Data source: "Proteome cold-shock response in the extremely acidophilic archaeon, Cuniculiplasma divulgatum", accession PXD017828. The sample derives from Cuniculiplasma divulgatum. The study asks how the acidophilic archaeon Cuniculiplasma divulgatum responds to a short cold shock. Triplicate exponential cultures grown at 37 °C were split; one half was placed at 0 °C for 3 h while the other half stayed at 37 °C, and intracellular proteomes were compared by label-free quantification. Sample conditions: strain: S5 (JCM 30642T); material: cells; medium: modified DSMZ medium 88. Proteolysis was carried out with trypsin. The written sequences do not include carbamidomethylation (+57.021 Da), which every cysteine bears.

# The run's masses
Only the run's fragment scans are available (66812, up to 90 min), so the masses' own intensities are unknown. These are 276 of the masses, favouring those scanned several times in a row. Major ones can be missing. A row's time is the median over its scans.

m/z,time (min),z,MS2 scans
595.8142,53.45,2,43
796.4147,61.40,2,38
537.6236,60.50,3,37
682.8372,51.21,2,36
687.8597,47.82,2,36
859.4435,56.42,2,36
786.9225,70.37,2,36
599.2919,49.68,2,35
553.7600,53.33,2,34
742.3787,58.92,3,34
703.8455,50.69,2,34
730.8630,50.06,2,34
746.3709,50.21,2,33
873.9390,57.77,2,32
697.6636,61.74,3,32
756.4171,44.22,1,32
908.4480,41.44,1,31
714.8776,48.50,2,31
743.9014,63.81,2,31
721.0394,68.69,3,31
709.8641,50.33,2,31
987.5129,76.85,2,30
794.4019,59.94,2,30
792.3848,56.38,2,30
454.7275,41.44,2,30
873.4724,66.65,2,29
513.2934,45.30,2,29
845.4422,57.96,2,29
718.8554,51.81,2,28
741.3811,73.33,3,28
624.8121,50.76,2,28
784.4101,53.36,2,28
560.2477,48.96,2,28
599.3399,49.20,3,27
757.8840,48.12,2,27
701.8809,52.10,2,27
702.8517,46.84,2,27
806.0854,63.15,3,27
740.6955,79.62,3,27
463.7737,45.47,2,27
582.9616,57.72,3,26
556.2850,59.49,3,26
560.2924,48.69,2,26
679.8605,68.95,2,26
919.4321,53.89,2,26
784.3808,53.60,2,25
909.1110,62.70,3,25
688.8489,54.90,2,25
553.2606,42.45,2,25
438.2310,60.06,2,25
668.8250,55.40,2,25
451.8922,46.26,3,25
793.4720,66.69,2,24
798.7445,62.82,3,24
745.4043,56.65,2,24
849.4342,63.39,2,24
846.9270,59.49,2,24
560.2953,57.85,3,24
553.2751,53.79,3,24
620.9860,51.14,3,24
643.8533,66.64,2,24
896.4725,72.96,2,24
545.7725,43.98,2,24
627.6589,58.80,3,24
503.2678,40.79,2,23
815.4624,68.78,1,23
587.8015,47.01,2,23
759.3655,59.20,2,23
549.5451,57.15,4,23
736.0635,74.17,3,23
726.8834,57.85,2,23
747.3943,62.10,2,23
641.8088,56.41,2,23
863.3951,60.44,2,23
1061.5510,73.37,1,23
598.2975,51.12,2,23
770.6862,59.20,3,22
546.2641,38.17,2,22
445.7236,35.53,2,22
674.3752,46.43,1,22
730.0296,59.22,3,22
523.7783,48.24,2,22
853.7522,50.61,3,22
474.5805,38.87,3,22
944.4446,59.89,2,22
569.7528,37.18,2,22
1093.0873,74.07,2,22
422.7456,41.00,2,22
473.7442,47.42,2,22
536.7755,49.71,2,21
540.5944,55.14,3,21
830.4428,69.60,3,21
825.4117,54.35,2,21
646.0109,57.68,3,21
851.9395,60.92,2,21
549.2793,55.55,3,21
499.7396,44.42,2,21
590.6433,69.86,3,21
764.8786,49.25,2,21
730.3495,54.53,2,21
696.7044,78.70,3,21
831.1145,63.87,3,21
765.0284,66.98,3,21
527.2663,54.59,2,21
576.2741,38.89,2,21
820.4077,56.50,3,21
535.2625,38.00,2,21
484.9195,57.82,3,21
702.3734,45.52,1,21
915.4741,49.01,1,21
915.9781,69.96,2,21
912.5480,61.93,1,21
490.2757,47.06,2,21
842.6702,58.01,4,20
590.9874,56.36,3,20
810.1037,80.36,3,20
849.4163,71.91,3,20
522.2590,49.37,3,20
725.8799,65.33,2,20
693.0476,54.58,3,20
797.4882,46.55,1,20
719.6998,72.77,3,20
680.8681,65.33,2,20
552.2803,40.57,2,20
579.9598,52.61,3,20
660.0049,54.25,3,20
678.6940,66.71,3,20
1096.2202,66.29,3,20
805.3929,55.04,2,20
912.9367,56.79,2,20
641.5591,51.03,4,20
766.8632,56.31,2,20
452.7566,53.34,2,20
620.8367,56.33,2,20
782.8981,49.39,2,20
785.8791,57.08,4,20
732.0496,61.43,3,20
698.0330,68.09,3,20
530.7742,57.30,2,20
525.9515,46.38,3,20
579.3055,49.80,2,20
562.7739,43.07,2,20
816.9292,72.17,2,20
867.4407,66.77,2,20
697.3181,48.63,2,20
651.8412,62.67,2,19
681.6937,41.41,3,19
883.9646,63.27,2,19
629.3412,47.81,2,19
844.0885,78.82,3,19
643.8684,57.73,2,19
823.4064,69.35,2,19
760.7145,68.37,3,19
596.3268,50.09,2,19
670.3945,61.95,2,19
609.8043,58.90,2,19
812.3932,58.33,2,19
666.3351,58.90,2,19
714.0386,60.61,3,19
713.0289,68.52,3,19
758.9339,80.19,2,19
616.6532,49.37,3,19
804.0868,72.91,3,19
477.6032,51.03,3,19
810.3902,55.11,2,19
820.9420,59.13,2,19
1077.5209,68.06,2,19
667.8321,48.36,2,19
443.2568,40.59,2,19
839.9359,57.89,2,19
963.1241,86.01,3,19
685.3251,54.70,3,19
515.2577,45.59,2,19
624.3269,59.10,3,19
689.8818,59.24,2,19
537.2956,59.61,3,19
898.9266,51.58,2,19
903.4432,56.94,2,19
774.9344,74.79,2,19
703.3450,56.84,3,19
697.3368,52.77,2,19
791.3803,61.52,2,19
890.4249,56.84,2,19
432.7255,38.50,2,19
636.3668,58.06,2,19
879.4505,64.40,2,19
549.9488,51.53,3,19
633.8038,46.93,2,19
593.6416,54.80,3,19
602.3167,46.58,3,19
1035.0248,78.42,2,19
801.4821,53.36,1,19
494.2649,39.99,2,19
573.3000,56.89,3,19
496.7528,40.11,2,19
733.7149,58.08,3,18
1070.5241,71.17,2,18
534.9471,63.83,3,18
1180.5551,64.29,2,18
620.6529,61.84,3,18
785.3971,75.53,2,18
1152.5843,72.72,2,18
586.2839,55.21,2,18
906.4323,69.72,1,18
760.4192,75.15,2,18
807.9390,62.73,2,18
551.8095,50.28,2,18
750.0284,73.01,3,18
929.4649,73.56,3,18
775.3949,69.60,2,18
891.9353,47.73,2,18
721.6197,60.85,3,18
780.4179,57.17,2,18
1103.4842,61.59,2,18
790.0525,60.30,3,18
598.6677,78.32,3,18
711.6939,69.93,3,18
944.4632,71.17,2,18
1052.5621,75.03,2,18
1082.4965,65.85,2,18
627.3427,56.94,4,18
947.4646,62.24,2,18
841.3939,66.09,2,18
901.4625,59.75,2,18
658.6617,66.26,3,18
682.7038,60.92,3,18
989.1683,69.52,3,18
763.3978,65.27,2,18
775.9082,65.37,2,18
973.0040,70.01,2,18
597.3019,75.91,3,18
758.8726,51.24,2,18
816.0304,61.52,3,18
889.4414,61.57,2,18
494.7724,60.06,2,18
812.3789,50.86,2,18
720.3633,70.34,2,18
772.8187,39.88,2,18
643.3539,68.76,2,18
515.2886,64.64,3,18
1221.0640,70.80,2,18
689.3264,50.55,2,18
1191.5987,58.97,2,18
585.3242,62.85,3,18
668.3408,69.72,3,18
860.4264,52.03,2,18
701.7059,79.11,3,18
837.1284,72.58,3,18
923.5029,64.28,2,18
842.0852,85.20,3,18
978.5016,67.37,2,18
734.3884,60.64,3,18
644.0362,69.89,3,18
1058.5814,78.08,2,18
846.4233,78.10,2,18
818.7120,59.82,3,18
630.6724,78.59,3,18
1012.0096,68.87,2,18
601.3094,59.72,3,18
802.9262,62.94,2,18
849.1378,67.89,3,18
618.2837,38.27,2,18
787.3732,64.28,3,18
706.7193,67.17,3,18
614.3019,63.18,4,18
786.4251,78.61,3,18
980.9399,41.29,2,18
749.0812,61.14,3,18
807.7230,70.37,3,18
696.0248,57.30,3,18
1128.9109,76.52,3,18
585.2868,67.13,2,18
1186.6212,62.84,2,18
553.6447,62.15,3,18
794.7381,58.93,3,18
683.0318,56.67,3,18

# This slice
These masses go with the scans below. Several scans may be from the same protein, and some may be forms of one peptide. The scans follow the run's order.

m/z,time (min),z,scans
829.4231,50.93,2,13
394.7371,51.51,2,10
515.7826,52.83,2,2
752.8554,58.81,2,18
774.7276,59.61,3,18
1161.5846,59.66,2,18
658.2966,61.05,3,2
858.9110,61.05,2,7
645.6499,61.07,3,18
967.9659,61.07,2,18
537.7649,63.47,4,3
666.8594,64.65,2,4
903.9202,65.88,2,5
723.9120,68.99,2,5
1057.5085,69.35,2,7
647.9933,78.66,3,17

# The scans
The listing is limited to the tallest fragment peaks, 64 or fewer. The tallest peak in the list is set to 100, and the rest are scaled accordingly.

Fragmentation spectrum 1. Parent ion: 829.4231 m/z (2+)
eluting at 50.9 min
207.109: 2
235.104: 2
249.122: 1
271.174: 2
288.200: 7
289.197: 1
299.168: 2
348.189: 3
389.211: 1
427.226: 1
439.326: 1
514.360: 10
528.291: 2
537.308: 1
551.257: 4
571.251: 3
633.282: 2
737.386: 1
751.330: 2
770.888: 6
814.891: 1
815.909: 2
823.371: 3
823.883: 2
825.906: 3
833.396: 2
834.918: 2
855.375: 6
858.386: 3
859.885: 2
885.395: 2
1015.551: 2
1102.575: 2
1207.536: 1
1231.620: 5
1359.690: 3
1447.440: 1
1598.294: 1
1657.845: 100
Annotated peaks:
| m/z | ion |
|---|---|
| 389.21 | y4+ |
| 633.28 | y6+ |
| 1015.55 | y10+ |
| 1102.58 | y11+ |
| 1231.62 | y12+ |
| 1359.69 | y13+ |
| 299.17 | b3+ |
| 427.23 | b4+ |
| 271.17 | a3+ |
| 1657.85 | precursor+ |
Leading candidate: NALQESGVIIEDGQGK (probable)
Source protein: Cysteine--tRNA ligase (cysS, A0A1R4A7L4)

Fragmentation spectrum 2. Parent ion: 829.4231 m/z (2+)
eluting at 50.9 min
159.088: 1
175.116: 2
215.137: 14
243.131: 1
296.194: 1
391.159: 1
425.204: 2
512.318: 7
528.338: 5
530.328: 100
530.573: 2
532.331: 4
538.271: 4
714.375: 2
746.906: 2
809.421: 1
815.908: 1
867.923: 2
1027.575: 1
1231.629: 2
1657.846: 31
Annotated peaks:
| m/z | ion |
|---|---|
| 1231.63 | y12+ |
| 538.27 | b5-H2O+ |
| 1657.85 | precursor+ |
Leading candidate: NALQESGVIIEDGQGK (uncertain)
Source protein: Cysteine--tRNA ligase (cysS, A0A1R4A7L4), if the peptide is right

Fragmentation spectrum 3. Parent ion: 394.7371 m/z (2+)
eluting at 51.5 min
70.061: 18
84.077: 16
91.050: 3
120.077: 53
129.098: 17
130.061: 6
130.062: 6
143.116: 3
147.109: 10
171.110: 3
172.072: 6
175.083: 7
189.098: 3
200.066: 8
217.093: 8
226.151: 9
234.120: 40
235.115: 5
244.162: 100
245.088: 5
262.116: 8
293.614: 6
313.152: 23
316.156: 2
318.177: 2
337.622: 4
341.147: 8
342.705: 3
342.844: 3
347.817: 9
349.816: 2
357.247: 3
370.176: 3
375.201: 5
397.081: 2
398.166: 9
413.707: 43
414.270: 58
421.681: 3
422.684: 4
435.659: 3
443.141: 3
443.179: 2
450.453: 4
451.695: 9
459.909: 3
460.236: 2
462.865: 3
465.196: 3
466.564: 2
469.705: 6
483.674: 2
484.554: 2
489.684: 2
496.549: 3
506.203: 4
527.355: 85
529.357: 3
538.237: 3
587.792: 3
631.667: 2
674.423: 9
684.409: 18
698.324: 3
Annotated peaks:
| m/z | ion |
|---|---|
| 244.16 | y2+ |
| 357.25 | y3+ |
| 414.27 | y4+ |
| 527.36 | y5+ |
| 674.42 | y6+ |
| 262.12 | b2+ |
| 375.20 | b3+ |
| 245.09 | b2-NH3+ |
| 234.12 | a2+ |
| 143.12 | int(IG-CO) |
| 171.11 | int(IG) |
| 318.18 | int(FIG) |
Leading candidate: NFIGLPK (secure)
Source protein: Peroxiredoxin (CPM_0883, A0A1N5UCL2)

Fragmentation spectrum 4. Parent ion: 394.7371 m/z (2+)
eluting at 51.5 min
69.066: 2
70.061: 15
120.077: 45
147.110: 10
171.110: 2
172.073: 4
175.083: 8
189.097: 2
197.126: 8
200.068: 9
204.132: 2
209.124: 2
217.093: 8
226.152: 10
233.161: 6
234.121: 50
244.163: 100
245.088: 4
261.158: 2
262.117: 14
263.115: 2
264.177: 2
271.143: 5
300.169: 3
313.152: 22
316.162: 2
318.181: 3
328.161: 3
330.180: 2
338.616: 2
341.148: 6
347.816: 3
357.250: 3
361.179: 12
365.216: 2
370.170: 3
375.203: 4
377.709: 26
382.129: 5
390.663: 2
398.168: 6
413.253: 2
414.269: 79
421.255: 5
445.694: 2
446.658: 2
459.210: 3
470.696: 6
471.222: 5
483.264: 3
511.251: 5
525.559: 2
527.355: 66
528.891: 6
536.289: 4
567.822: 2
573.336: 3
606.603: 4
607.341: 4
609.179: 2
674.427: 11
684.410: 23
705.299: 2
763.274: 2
The same precursor as scan 3 and at about the same time. Recurring here: that scan's b2+, b3+, y2+, y3+, y4+, y5+ and y6+.
Annotated peaks:
| m/z | ion |
|---|---|
| 244.16 | y2+ |
| 357.25 | y3+ |
| 414.27 | y4+ |
| 527.36 | y5+ |
| 264.18 | y5++ |
| 674.43 | y6+ |
| 262.12 | b2+ |
| 375.20 | b3+ |
| 245.09 | b2-NH3+ |
| 234.12 | a2+ |
| 261.16 | int(FI) |
| 318.18 | int(FIG) |
Leading candidate: NFIGLPK (secure)
Source protein: Peroxiredoxin (CPM_0883, A0A1N5UCL2)

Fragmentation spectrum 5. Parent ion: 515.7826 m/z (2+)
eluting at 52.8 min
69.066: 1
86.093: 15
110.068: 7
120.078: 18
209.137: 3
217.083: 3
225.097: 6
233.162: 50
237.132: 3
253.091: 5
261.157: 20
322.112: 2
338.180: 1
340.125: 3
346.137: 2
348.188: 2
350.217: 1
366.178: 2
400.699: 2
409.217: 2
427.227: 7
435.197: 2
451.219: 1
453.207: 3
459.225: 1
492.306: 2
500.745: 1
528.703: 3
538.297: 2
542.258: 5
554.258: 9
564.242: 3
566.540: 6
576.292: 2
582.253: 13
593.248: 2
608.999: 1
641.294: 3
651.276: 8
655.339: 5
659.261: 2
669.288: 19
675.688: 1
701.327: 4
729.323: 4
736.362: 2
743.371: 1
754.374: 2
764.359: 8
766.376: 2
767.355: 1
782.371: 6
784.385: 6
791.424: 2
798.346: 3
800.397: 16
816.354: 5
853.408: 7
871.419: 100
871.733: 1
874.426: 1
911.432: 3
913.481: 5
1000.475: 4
Annotated peaks:
| m/z | ion |
|---|---|
| 237.13 | b2+ |
| 350.22 | b3+ |
| 743.37 | b6+ |
| 800.40 | b7+ |
| 400.70 | b7++ |
| 913.48 | b8+ |
| 782.37 | b7-H2O+ |
| 209.14 | a2+ |
Leading candidate: HVITEYGIV (uncertain)
Source protein: Peroxiredoxin (CPM_0883, A0A1N5UCL2), if the peptide is right

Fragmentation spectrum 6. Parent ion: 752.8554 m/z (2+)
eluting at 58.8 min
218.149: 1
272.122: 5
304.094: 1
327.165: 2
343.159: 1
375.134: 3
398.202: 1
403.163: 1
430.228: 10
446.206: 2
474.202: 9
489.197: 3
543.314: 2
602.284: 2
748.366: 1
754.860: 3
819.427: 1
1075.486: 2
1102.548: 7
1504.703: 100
Annotated peaks:
| m/z | ion |
|---|---|
| 218.15 | y2+ |
| 430.23 | y4+ |
| 543.31 | y5+ |
| 819.43 | y7+ |
| 1102.55 | y10+ |
| 272.12 | b3+ |
| 403.16 | b4+ |
| 474.20 | b5+ |
| 1075.49 | b10+ |
| 446.21 | a5+ |
| 1504.70 | precursor+ |
| 304.09 | int(GDM) |
| 375.13 | int(GDMA) |
| 489.20 | int(PDFE) |
| 602.28 | int(PDFEL) |
Leading candidate: VGDMAPDFELPDAK (secure)
Source protein: Peroxiredoxin (CPM_0883, A0A1N5UCL2)

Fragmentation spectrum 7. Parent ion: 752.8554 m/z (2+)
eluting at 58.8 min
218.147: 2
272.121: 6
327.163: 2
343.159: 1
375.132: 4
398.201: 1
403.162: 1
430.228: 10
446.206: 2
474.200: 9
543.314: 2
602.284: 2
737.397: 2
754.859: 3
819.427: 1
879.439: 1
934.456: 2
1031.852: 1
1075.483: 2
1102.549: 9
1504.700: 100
Same precursor as scan 6 and at about the same time. Shared peaks include that scan's b4+, b5+, b10+, y2+, y4+, y5+, y7+ and y10+.
Annotated peaks:
| m/z | ion |
|---|---|
| 218.15 | y2+ |
| 430.23 | y4+ |
| 543.31 | y5+ |
| 819.43 | y7+ |
| 934.46 | y8+ |
| 1102.55 | y10+ |
| 272.12 | b3+ |
| 403.16 | b4+ |
| 474.20 | b5+ |
| 1075.48 | b10+ |
| 446.21 | a5+ |
| 1504.70 | precursor+ |
| 375.13 | int(GDMA) |
| 602.28 | int(PDFEL) |
Leading candidate: VGDMAPDFELPDAK (secure)
Source protein: Peroxiredoxin (CPM_0883, A0A1N5UCL2)

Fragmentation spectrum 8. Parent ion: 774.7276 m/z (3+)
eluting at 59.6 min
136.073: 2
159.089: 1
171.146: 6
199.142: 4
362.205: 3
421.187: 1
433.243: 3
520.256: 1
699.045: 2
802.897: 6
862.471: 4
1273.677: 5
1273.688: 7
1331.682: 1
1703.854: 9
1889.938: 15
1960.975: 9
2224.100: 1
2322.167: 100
Annotated peaks:
| m/z | ion |
|---|---|
| 862.47 | y7+ |
| 1273.68 | y11+ |
| 802.90 | y14++ |
| 1703.85 | y15+ |
| 1889.94 | y16+ |
| 1960.98 | y17+ |
| 199.14 | b2+ |
| 362.21 | b3+ |
| 433.24 | b4+ |
| 1331.68 | b12+ |
| 171.15 | a2+ |
| 2322.17 | precursor+ |
| 421.19 | int(YAW) |
| 520.26 | int(VYAW) |
| 136.07 | Y immonium |
| 159.09 | W immonium |
Leading candidate: VVYAWVSEDPGKEPDYQVIK (probable)
Source protein: Peroxiredoxin (CPM_0883, A0A1N5UCL2)

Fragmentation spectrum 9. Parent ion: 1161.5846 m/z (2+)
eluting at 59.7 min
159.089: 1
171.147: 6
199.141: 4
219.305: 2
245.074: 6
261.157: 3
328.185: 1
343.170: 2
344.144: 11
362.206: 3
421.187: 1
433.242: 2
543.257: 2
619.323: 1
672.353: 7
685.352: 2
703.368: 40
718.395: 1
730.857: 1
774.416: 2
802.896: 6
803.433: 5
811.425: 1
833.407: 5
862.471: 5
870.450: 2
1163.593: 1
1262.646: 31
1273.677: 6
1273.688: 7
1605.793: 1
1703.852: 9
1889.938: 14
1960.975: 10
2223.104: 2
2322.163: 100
Same neutral mass as scan 8, at another charge and at about the same time. Shared peaks include that scan's b3+, b4+, y7+, y11+, y14++, y15+, y16+ and y17+.
Annotated peaks:
| m/z | ion |
|---|---|
| 862.47 | y7+ |
| 1273.68 | y11+ |
| 802.90 | y14++ |
| 1703.85 | y15+ |
| 1889.94 | y16+ |
| 1960.98 | y17+ |
| 2223.10 | y19+ |
| 199.14 | b2+ |
| 362.21 | b3+ |
| 433.24 | b4+ |
| 619.32 | b5+ |
| 718.40 | b6+ |
| 730.86 | b13++ |
| 171.15 | a2+ |
| 2322.16 | precursor+ |
| 421.19 | int(YAW) |
| 159.09 | W immonium |
Leading candidate: VVYAWVSEDPGKEPDYQVIK (probable)
Source protein: Peroxiredoxin (CPM_0883, A0A1N5UCL2)

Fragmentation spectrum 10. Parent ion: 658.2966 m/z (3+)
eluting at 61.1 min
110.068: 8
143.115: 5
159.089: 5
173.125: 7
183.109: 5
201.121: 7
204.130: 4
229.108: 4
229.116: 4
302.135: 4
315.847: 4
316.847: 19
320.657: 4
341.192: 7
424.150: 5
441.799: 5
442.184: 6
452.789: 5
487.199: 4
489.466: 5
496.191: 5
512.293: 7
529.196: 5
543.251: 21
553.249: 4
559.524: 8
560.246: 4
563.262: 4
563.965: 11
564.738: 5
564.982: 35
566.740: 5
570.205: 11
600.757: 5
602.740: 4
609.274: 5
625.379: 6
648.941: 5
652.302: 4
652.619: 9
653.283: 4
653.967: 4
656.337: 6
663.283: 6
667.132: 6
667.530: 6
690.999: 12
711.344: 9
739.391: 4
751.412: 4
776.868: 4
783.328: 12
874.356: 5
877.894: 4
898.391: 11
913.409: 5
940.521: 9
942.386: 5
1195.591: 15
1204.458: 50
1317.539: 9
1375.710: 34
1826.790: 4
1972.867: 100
Annotated peaks:
| m/z | ion |
|---|---|
| 204.13 | y2+ |
| 341.19 | y3+ |
| 543.25 | y5+ |
| 656.34 | y6+ |
| 877.89 | y15++ |
| 913.41 | y16++ |
| 609.27 | y16+++ |
| 942.39 | b8+ |
| 1204.46 | b10+ |
| 1317.54 | b11+ |
| 1826.79 | b16+ |
| 751.41 | y7-H2O+ |
| 652.30 | precursor-H2O+++ |
| 652.62 | precursor-NH3+++ |
| 1972.87 | precursor+ |
Leading candidate: FAETNNLNFDLLSDHGK plus a potassium ion in place of a proton (+37.956 Da), site not determined (probable)
Source protein: Peroxiredoxin (CPM_0883, A0A1N5UCL2)

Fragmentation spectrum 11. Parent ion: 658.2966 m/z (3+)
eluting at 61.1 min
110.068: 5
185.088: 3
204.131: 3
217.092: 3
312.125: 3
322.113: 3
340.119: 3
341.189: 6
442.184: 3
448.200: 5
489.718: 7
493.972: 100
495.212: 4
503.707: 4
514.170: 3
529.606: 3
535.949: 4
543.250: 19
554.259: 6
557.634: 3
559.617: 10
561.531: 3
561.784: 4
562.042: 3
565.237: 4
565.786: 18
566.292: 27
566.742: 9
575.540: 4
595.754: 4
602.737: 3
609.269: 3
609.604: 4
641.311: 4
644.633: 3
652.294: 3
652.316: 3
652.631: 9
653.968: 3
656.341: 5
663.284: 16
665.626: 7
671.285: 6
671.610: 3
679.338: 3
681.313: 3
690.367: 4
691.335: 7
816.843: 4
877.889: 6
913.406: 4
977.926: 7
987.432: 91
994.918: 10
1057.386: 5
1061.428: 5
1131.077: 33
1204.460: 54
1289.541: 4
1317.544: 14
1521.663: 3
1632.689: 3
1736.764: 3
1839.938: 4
Annotated peaks:
| m/z | ion |
|---|---|
| 204.13 | y2+ |
| 341.19 | y3+ |
| 543.25 | y5+ |
| 656.34 | y6+ |
| 877.89 | y15++ |
| 913.41 | y16++ |
| 609.27 | y16+++ |
| 1204.46 | b10+ |
| 1317.54 | b11+ |
| 1632.69 | b14+ |
| 1736.76 | y15-H2O+ |
| 652.29 | precursor-H2O+++ |
| 609.60 | y16+++ M+1 |
Leading candidate: FAETNNLNFDLLSDHGK + a potassium ion in place of a proton (+37.956 Da) (site open) (uncertain)
Source protein: Peroxiredoxin (CPM_0883, A0A1N5UCL2), if the peptide is right

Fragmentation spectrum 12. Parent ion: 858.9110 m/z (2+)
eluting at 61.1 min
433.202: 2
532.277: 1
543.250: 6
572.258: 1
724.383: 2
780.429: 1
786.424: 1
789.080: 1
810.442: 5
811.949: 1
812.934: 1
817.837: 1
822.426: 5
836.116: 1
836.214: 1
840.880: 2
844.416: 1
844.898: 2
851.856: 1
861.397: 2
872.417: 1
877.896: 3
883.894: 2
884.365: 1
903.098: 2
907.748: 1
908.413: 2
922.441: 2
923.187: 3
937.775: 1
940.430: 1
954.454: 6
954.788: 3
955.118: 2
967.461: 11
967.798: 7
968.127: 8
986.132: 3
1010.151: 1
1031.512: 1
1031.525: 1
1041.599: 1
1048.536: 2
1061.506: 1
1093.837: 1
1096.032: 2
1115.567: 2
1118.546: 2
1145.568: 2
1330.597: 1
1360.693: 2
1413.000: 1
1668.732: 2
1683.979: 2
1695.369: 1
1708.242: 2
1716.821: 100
Annotated peaks:
| m/z | ion |
|---|---|
| 543.25 | y5+ |
| 1031.51 | y9+ |
| 1145.57 | y10+ |
| 572.26 | b5+ |
| 1061.51 | b9+ |
| 1716.82 | precursor+ |
Leading candidate: ETNNLNFDLLSDHGK (uncertain)
Source protein: Peroxiredoxin (CPM_0883, A0A1N5UCL2), if the peptide is right

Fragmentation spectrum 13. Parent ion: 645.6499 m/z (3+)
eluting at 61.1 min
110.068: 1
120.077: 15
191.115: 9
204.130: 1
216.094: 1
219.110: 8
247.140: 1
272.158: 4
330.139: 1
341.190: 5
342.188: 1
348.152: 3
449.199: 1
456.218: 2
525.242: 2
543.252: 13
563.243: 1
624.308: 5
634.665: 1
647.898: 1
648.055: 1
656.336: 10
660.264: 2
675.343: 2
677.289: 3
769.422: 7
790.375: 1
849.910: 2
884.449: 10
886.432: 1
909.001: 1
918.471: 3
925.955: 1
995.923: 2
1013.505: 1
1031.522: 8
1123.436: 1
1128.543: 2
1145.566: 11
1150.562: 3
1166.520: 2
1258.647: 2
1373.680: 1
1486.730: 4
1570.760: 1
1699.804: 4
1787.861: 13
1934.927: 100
Relative to scan 10, this peptide measures about 37.94 Da lighter. Recurring here: scan 10's y2+, y3+, y5+ and y6+. Moved by the same mass: scan 10's b10+ to 1166.52.
Annotated peaks:
| m/z | ion |
|---|---|
| 204.13 | y2+ |
| 341.19 | y3+ |
| 456.22 | y4+ |
| 543.25 | y5+ |
| 656.34 | y6+ |
| 769.42 | y7+ |
| 884.45 | y8+ |
| 1031.52 | y9+ |
| 1145.57 | y10+ |
| 1258.65 | y11+ |
| 1486.73 | y13+ |
| 1787.86 | y16+ |
| 219.11 | b2+ |
| 348.15 | b3+ |
| 449.20 | b4+ |
| 563.24 | b5+ |
| 677.29 | b6+ |
| 790.38 | b7+ |
| 1166.52 | b10+ |
| 525.24 | y5-H2O+ |
| 1013.51 | y9-H2O+ |
| 1128.54 | y10-NH3+ |
| 1570.76 | y14-NH3+ |
| 1699.80 | y15-NH3+ |
| 849.91 | y15-H2O++ |
| 330.14 | b3-H2O+ |
| 660.26 | b6-NH3+ |
| 191.12 | a2+ |
| 1934.93 | precursor+ |
Leading candidate: FAETNNLNFDLLSDHGK (secure)
Source protein: Peroxiredoxin (CPM_0883, A0A1N5UCL2)

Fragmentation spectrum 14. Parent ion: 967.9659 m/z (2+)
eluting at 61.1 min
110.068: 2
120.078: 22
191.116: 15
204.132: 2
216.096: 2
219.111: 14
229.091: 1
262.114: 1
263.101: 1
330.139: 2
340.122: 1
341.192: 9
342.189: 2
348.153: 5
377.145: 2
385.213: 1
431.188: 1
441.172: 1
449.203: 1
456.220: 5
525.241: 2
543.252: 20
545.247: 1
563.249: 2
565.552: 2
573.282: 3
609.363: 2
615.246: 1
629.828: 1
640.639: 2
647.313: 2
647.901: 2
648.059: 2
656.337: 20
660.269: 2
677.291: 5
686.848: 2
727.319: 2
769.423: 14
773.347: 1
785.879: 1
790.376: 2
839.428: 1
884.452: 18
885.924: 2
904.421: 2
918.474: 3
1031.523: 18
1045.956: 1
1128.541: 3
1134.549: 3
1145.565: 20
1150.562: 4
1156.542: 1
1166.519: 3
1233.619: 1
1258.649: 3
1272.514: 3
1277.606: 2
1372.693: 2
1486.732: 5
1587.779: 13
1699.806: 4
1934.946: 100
Same neutral mass as scan 13, in a different charge state and at about the same time. The peaks in common include that scan's y5+, y6+, y7+, y8+, y9+, y10+, y11+ and y13+.
Annotated peaks:
| m/z | ion |
|---|---|
| 204.13 | y2+ |
| 341.19 | y3+ |
| 456.22 | y4+ |
| 543.25 | y5+ |
| 656.34 | y6+ |
| 769.42 | y7+ |
| 884.45 | y8+ |
| 1031.52 | y9+ |
| 1145.57 | y10+ |
| 573.28 | y10++ |
| 1258.65 | y11+ |
| 629.83 | y11++ |
| 1372.69 | y12+ |
| 686.85 | y12++ |
| 1486.73 | y13+ |
| 1587.78 | y14+ |
| 219.11 | b2+ |
| 348.15 | b3+ |
| 449.20 | b4+ |
| 563.25 | b5+ |
| 677.29 | b6+ |
| 790.38 | b7+ |
| 904.42 | b8+ |
| 1166.52 | b10+ |
| 525.24 | y5-H2O+ |
| 1128.54 | y10-NH3+ |
| 785.88 | y14-NH3++ |
| 1699.81 | y15-NH3+ |
| 330.14 | b3-H2O+ |
| 431.19 | b4-H2O+ |
| 660.27 | b6-NH3+ |
| 773.35 | b7-NH3+ |
| 885.92 | b16-H2O++ |
| 191.12 | a2+ |
| 216.10 | int(TN) |
| 263.10 | int(FD) |
| 377.15 | int(NFD) |
| 120.08 | F immonium |
Leading candidate: FAETNNLNFDLLSDHGK (secure)
Source protein: Peroxiredoxin (CPM_0883, A0A1N5UCL2)

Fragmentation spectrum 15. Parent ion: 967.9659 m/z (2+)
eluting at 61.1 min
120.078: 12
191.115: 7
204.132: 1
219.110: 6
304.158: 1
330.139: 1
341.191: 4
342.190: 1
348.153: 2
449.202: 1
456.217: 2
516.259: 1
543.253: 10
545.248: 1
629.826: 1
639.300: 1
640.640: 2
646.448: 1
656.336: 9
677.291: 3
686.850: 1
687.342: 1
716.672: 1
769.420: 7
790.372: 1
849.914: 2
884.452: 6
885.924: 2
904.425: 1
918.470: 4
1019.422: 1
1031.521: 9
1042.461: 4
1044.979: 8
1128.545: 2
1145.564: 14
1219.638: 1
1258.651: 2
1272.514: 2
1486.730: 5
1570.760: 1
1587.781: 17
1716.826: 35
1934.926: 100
Same precursor as scan 14 and at about the same time. Shared peaks include that scan's y8+, y9+, y10+, y11+, y11++, y12++, y13+ and y14+.
Annotated peaks:
| m/z | ion |
|---|---|
| 204.13 | y2+ |
| 341.19 | y3+ |
| 456.22 | y4+ |
| 543.25 | y5+ |
| 656.34 | y6+ |
| 769.42 | y7+ |
| 884.45 | y8+ |
| 1031.52 | y9+ |
| 516.26 | y9++ |
| 1145.56 | y10+ |
| 1258.65 | y11+ |
| 629.83 | y11++ |
| 686.85 | y12++ |
| 1486.73 | y13+ |
| 1587.78 | y14+ |
| 1716.83 | y15+ |
| 219.11 | b2+ |
| 348.15 | b3+ |
| 449.20 | b4+ |
| 677.29 | b6+ |
| 790.37 | b7+ |
| 904.43 | b8+ |
| 639.30 | y6-NH3+ |
| 1128.55 | y10-NH3+ |
| 1570.76 | y14-NH3+ |
| 849.91 | y15-H2O++ |
| 330.14 | b3-H2O+ |
| 885.92 | b16-H2O++ |
| 191.12 | a2+ |
| 1934.93 | precursor+ |
Leading candidate: FAETNNLNFDLLSDHGK (secure)
Source protein: Peroxiredoxin (CPM_0883, A0A1N5UCL2)

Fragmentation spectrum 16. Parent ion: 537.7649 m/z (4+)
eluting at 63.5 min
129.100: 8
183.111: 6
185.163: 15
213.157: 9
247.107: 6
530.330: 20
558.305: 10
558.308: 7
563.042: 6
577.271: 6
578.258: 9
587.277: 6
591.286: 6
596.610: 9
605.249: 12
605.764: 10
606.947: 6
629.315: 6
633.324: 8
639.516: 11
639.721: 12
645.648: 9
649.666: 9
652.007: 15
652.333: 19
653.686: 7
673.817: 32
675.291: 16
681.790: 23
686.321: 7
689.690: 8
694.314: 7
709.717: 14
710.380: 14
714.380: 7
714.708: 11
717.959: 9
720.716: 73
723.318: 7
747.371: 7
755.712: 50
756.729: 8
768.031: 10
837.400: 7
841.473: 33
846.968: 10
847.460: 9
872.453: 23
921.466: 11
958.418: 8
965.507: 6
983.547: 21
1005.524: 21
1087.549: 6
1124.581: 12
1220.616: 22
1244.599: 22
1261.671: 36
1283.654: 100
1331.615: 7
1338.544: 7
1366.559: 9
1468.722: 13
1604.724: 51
Annotated peaks: no assignments
Leading candidate: unknown

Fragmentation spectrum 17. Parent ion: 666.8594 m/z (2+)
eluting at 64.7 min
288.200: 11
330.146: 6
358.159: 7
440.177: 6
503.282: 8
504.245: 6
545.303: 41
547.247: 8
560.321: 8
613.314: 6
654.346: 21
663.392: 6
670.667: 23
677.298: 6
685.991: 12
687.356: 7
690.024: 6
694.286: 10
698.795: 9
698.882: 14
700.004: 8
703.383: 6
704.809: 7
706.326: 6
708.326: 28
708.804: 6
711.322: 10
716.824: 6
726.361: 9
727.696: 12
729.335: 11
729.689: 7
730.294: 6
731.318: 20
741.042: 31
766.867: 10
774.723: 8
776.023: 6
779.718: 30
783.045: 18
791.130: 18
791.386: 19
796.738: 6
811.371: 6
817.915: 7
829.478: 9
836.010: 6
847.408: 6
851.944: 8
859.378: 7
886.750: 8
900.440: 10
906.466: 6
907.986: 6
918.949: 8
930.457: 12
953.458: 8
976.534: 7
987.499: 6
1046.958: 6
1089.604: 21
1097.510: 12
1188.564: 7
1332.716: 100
Annotated peaks:
| m/z | ion |
|---|---|
| 288.20 | y2+ |
| 829.48 | y7+ |
| 1089.60 | y9+ |
| 545.30 | y9++ |
| 504.25 | b5+ |
| 1332.72 | precursor+ |
Leading candidate: SGVPYEALIDIR (probable)
Source protein: XRE family transcriptional regulator (CPM_0427, A0A1N5T401)

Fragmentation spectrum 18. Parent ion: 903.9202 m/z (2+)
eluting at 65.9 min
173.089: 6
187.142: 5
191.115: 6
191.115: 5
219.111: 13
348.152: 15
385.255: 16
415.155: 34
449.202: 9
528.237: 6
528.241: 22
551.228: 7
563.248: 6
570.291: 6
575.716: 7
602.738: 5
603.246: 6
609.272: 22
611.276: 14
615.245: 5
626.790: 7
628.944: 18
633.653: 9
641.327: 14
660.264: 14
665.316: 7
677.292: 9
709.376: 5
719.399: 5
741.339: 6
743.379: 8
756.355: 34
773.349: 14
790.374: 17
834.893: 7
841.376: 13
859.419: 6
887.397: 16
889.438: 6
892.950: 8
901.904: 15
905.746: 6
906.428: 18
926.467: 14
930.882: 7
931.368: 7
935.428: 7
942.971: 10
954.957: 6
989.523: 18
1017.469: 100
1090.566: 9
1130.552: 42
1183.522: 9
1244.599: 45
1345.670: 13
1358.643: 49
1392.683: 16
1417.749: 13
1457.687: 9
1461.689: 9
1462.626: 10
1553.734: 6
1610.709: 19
Compared with scan 14, the neutral mass is about 128.09 Da lighter. Recurring here: that scan's b2+, b3+, b4+, b5+, b6+ and b7+. Shifted by that mass: scan 14's y5+ to 415.16 (y4+ here), y6+ to 528.24 (y5+ here), y7+ to 641.33 (y6+ here), y8+ to 756.36 (y7+ here), y10+ to 1017.47 (y9+ here).
Annotated peaks:
| m/z | ion |
|---|---|
| 415.16 | y4+ |
| 528.24 | y5+ |
| 641.33 | y6+ |
| 756.36 | y7+ |
| 1017.47 | y9+ |
| 1130.55 | y10+ |
| 1244.60 | y11+ |
| 1358.64 | y12+ |
| 219.11 | b2+ |
| 348.15 | b3+ |
| 449.20 | b4+ |
| 563.25 | b5+ |
| 677.29 | b6+ |
| 790.37 | b7+ |
| 1392.68 | b12+ |
| 660.26 | b6-NH3+ |
| 773.35 | b7-NH3+ |
| 887.40 | b8-NH3+ |
| 1461.69 | b13-H2O+ |
| 191.12 | a2+ |
Leading candidate: FAETNNLNFDLLSDHG (secure)
Source protein: Peroxiredoxin (CPM_0883, A0A1N5UCL2)

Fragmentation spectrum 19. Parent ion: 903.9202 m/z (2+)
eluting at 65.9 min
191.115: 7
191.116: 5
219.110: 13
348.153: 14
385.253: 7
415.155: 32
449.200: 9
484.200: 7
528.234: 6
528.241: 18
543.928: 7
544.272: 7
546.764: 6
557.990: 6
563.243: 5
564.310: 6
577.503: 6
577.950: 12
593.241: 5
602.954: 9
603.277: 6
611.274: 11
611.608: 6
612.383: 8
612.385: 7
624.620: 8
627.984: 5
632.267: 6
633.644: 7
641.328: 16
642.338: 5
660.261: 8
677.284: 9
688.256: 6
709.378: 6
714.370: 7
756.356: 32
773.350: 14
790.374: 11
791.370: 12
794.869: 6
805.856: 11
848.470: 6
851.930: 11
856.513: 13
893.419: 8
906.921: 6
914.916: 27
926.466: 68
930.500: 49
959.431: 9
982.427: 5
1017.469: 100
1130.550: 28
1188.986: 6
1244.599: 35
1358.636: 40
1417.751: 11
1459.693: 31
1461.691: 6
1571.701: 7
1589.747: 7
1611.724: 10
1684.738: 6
The same precursor as scan 18 and at about the same time. The peaks in common include that scan's y4+, y5+, y6+, y7+, y9+, y10+, y11+ and y12+.
Annotated peaks:
| m/z | ion |
|---|---|
| 415.16 | y4+ |
| 528.24 | y5+ |
| 641.33 | y6+ |
| 756.36 | y7+ |
| 1017.47 | y9+ |
| 1130.55 | y10+ |
| 1244.60 | y11+ |
| 1358.64 | y12+ |
| 1459.69 | y13+ |
| 794.87 | y14++ |
| 219.11 | b2+ |
| 348.15 | b3+ |
| 449.20 | b4+ |
| 563.24 | b5+ |
| 677.28 | b6+ |
| 790.37 | b7+ |
| 1571.70 | y14-NH3+ |
| 660.26 | b6-NH3+ |
| 773.35 | b7-NH3+ |
| 1461.69 | b13-H2O+ |
| 191.12 | a2+ |
Leading candidate: FAETNNLNFDLLSDHG (secure)
Source protein: Peroxiredoxin (CPM_0883, A0A1N5UCL2)

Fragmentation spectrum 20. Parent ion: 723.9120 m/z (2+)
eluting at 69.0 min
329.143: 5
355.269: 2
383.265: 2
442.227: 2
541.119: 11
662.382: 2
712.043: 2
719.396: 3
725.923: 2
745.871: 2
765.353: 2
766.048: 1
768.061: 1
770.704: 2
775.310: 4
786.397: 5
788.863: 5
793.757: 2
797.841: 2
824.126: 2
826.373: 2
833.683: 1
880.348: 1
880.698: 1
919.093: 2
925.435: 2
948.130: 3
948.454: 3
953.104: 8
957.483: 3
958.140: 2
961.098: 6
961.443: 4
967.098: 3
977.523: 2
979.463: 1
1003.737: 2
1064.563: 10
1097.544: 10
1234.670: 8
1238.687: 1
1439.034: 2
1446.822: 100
Annotated peaks:
| m/z | ion |
|---|---|
| 662.38 | y6+ |
| 977.52 | y9+ |
| 1064.56 | y10+ |
| 1234.67 | y12+ |
| 383.27 | b4+ |
| 355.27 | a4+ |
| 1446.82 | precursor+ |
Leading candidate: VLGISVDTPFSLAK (probable)
Source protein: Peroxiredoxin (CPM_0883, A0A1N5UCL2)

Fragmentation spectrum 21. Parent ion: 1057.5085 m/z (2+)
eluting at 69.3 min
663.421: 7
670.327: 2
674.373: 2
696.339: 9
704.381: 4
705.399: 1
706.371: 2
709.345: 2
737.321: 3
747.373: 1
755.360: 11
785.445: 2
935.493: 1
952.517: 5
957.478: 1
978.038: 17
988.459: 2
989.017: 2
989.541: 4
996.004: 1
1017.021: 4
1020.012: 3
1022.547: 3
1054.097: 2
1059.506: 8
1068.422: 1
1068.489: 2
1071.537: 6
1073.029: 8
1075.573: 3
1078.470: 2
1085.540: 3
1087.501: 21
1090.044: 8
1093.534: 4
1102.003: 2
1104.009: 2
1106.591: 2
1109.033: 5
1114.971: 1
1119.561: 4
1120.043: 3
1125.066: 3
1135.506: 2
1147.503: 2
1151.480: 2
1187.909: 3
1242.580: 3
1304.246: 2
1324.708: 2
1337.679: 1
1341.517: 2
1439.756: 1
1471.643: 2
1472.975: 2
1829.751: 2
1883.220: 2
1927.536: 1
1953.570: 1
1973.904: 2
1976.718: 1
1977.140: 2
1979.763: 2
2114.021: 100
Annotated peaks:
| m/z | ion |
|---|---|
| 1324.71 | y11+ |
| 1242.58 | b11+ |
| 2114.02 | precursor+ |
Leading candidate: AMETDQNPLELSSLYFQK (uncertain)
Source protein: Cysteine--tRNA ligase (cysS, A0A1R4A7L4), if the peptide is right

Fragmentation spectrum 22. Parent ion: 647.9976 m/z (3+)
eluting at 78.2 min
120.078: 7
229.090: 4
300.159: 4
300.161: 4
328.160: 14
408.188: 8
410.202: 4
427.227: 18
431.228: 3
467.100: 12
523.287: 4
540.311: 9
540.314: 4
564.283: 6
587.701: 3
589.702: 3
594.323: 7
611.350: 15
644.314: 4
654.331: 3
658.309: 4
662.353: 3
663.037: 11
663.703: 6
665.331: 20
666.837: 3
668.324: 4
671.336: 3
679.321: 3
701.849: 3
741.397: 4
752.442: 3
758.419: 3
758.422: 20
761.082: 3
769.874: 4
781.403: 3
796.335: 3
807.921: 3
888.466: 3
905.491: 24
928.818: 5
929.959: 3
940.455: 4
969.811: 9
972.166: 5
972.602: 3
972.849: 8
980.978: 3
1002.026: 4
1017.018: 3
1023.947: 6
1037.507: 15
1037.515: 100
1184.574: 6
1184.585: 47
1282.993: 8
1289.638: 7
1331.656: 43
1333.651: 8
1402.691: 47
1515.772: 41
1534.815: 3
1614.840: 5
Annotated peaks:
| m/z | ion |
|---|---|
| 408.19 | y3+ |
| 564.28 | y5+ |
| 665.33 | y6+ |
| 940.46 | y9+ |
| 1037.51 | y10+ |
| 1184.57 | y11+ |
| 1331.66 | y12+ |
| 1402.69 | y13+ |
| 701.85 | y13++ |
| 1515.77 | y14+ |
| 1614.84 | y15+ |
| 807.92 | y15++ |
| 229.09 | b3+ |
| 328.16 | b4+ |
| 427.23 | b5+ |
| 540.31 | b6+ |
| 611.35 | b7+ |
| 758.42 | b8+ |
| 905.49 | b9+ |
| 1534.82 | b16+ |
| 410.20 | b5-NH3+ |
| 523.29 | b6-NH3+ |
| 594.32 | b7-NH3+ |
| 741.40 | b8-NH3+ |
| 888.47 | b9-NH3+ |
| 120.08 | F immonium |
Leading candidate: GGNVVLAFFPGAFTGVCTK (secure)
Source protein: Peroxiredoxin (CPM_0883, A0A1N5UCL2)

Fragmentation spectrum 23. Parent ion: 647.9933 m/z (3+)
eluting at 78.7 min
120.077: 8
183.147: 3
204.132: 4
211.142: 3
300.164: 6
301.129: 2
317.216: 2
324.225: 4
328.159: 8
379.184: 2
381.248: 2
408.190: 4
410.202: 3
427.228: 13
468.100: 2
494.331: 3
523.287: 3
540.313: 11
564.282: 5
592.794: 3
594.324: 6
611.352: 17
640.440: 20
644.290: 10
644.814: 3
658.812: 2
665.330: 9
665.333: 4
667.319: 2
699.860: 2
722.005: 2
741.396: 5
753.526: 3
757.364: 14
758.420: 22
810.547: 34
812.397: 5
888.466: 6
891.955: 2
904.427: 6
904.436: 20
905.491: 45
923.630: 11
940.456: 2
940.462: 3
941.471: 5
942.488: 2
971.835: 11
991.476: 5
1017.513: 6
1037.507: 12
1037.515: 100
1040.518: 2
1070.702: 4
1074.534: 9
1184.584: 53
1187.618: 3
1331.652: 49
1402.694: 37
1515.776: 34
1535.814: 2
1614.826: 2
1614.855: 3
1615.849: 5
Same precursor as scan 22 and at about the same time. Recurring here: that scan's y6+, y9+, y10+, y11+, y12+, y13+, y14+ and y15+.
Annotated peaks:
| m/z | ion |
|---|---|
| 408.19 | y3+ |
| 564.28 | y5+ |
| 665.33 | y6+ |
| 812.40 | y7+ |
| 940.46 | y9+ |
| 1037.51 | y10+ |
| 1184.58 | y11+ |
| 592.79 | y11++ |
| 1331.65 | y12+ |
| 1402.69 | y13+ |
| 1515.78 | y14+ |
| 1614.83 | y15+ |
| 328.16 | b4+ |
| 427.23 | b5+ |
| 540.31 | b6+ |
| 611.35 | b7+ |
| 758.42 | b8+ |
| 905.49 | b9+ |
| 410.20 | b5-NH3+ |
| 523.29 | b6-NH3+ |
| 594.32 | b7-NH3+ |
| 741.40 | b8-NH3+ |
| 888.47 | b9-NH3+ |
| 300.16 | a4+ |
Leading candidate: GGNVVLAFFPGAFTGVCTK (probable)
Source protein: Peroxiredoxin (CPM_0883, A0A1N5UCL2)

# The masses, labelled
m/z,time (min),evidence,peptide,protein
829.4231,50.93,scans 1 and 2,NALQESGVIIEDGQGK,cysS
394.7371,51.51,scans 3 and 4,NFIGLPK,Peroxiredoxin (A0A1N5UCL2)
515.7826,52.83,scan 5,HVITEYGIV (only a guess),"Peroxiredoxin (A0A1N5UCL2), if the peptide is right"
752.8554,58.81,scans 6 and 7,VGDMAPDFELPDAK,Peroxiredoxin (A0A1N5UCL2)
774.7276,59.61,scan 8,VVYAWVSEDPGKEPDYQVIK,Peroxiredoxin (A0A1N5UCL2)
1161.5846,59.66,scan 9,VVYAWVSEDPGKEPDYQVIK,Peroxiredoxin (A0A1N5UCL2)
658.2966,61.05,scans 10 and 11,"FAETNNLNFDLLSDHGK and a potassium ion in place of a proton (+37.956 Da), position not fixed by the fragments",Peroxiredoxin (A0A1N5UCL2)
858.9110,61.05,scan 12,ETNNLNFDLLSDHGK (uncertain),"Peroxiredoxin (A0A1N5UCL2), if the peptide is right"
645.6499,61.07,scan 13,FAETNNLNFDLLSDHGK,Peroxiredoxin (A0A1N5UCL2)
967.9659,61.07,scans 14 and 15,FAETNNLNFDLLSDHGK,Peroxiredoxin (A0A1N5UCL2)
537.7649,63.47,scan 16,unlabelled,-
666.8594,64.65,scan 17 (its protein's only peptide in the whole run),SGVPYEALIDIR,XRE family transcriptional regulator (A0A1N5T401) (rests on one peptide)
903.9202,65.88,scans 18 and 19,FAETNNLNFDLLSDHG,Peroxiredoxin (A0A1N5UCL2)
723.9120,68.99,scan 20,VLGISVDTPFSLAK,Peroxiredoxin (A0A1N5UCL2)
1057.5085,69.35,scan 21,AMETDQNPLELSSLYFQK (uncertain),"cysS, if the peptide is right"
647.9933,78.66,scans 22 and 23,GGNVVLAFFPGAFTGVCTK,Peroxiredoxin (A0A1N5UCL2)

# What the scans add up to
- Scans 3, 4, 6, 7, 8, 9, 10, 13, 14, 15, 18, 19, 20, 22 and 23: 7 peptides of Peroxiredoxin (CPM_0883, A0A1N5UCL2). These scans cover residues 5-18, 29-47, 66-96, 108-114 and 131-150 of its 157 residues. Scans 5, 11 and 12 may belong here too.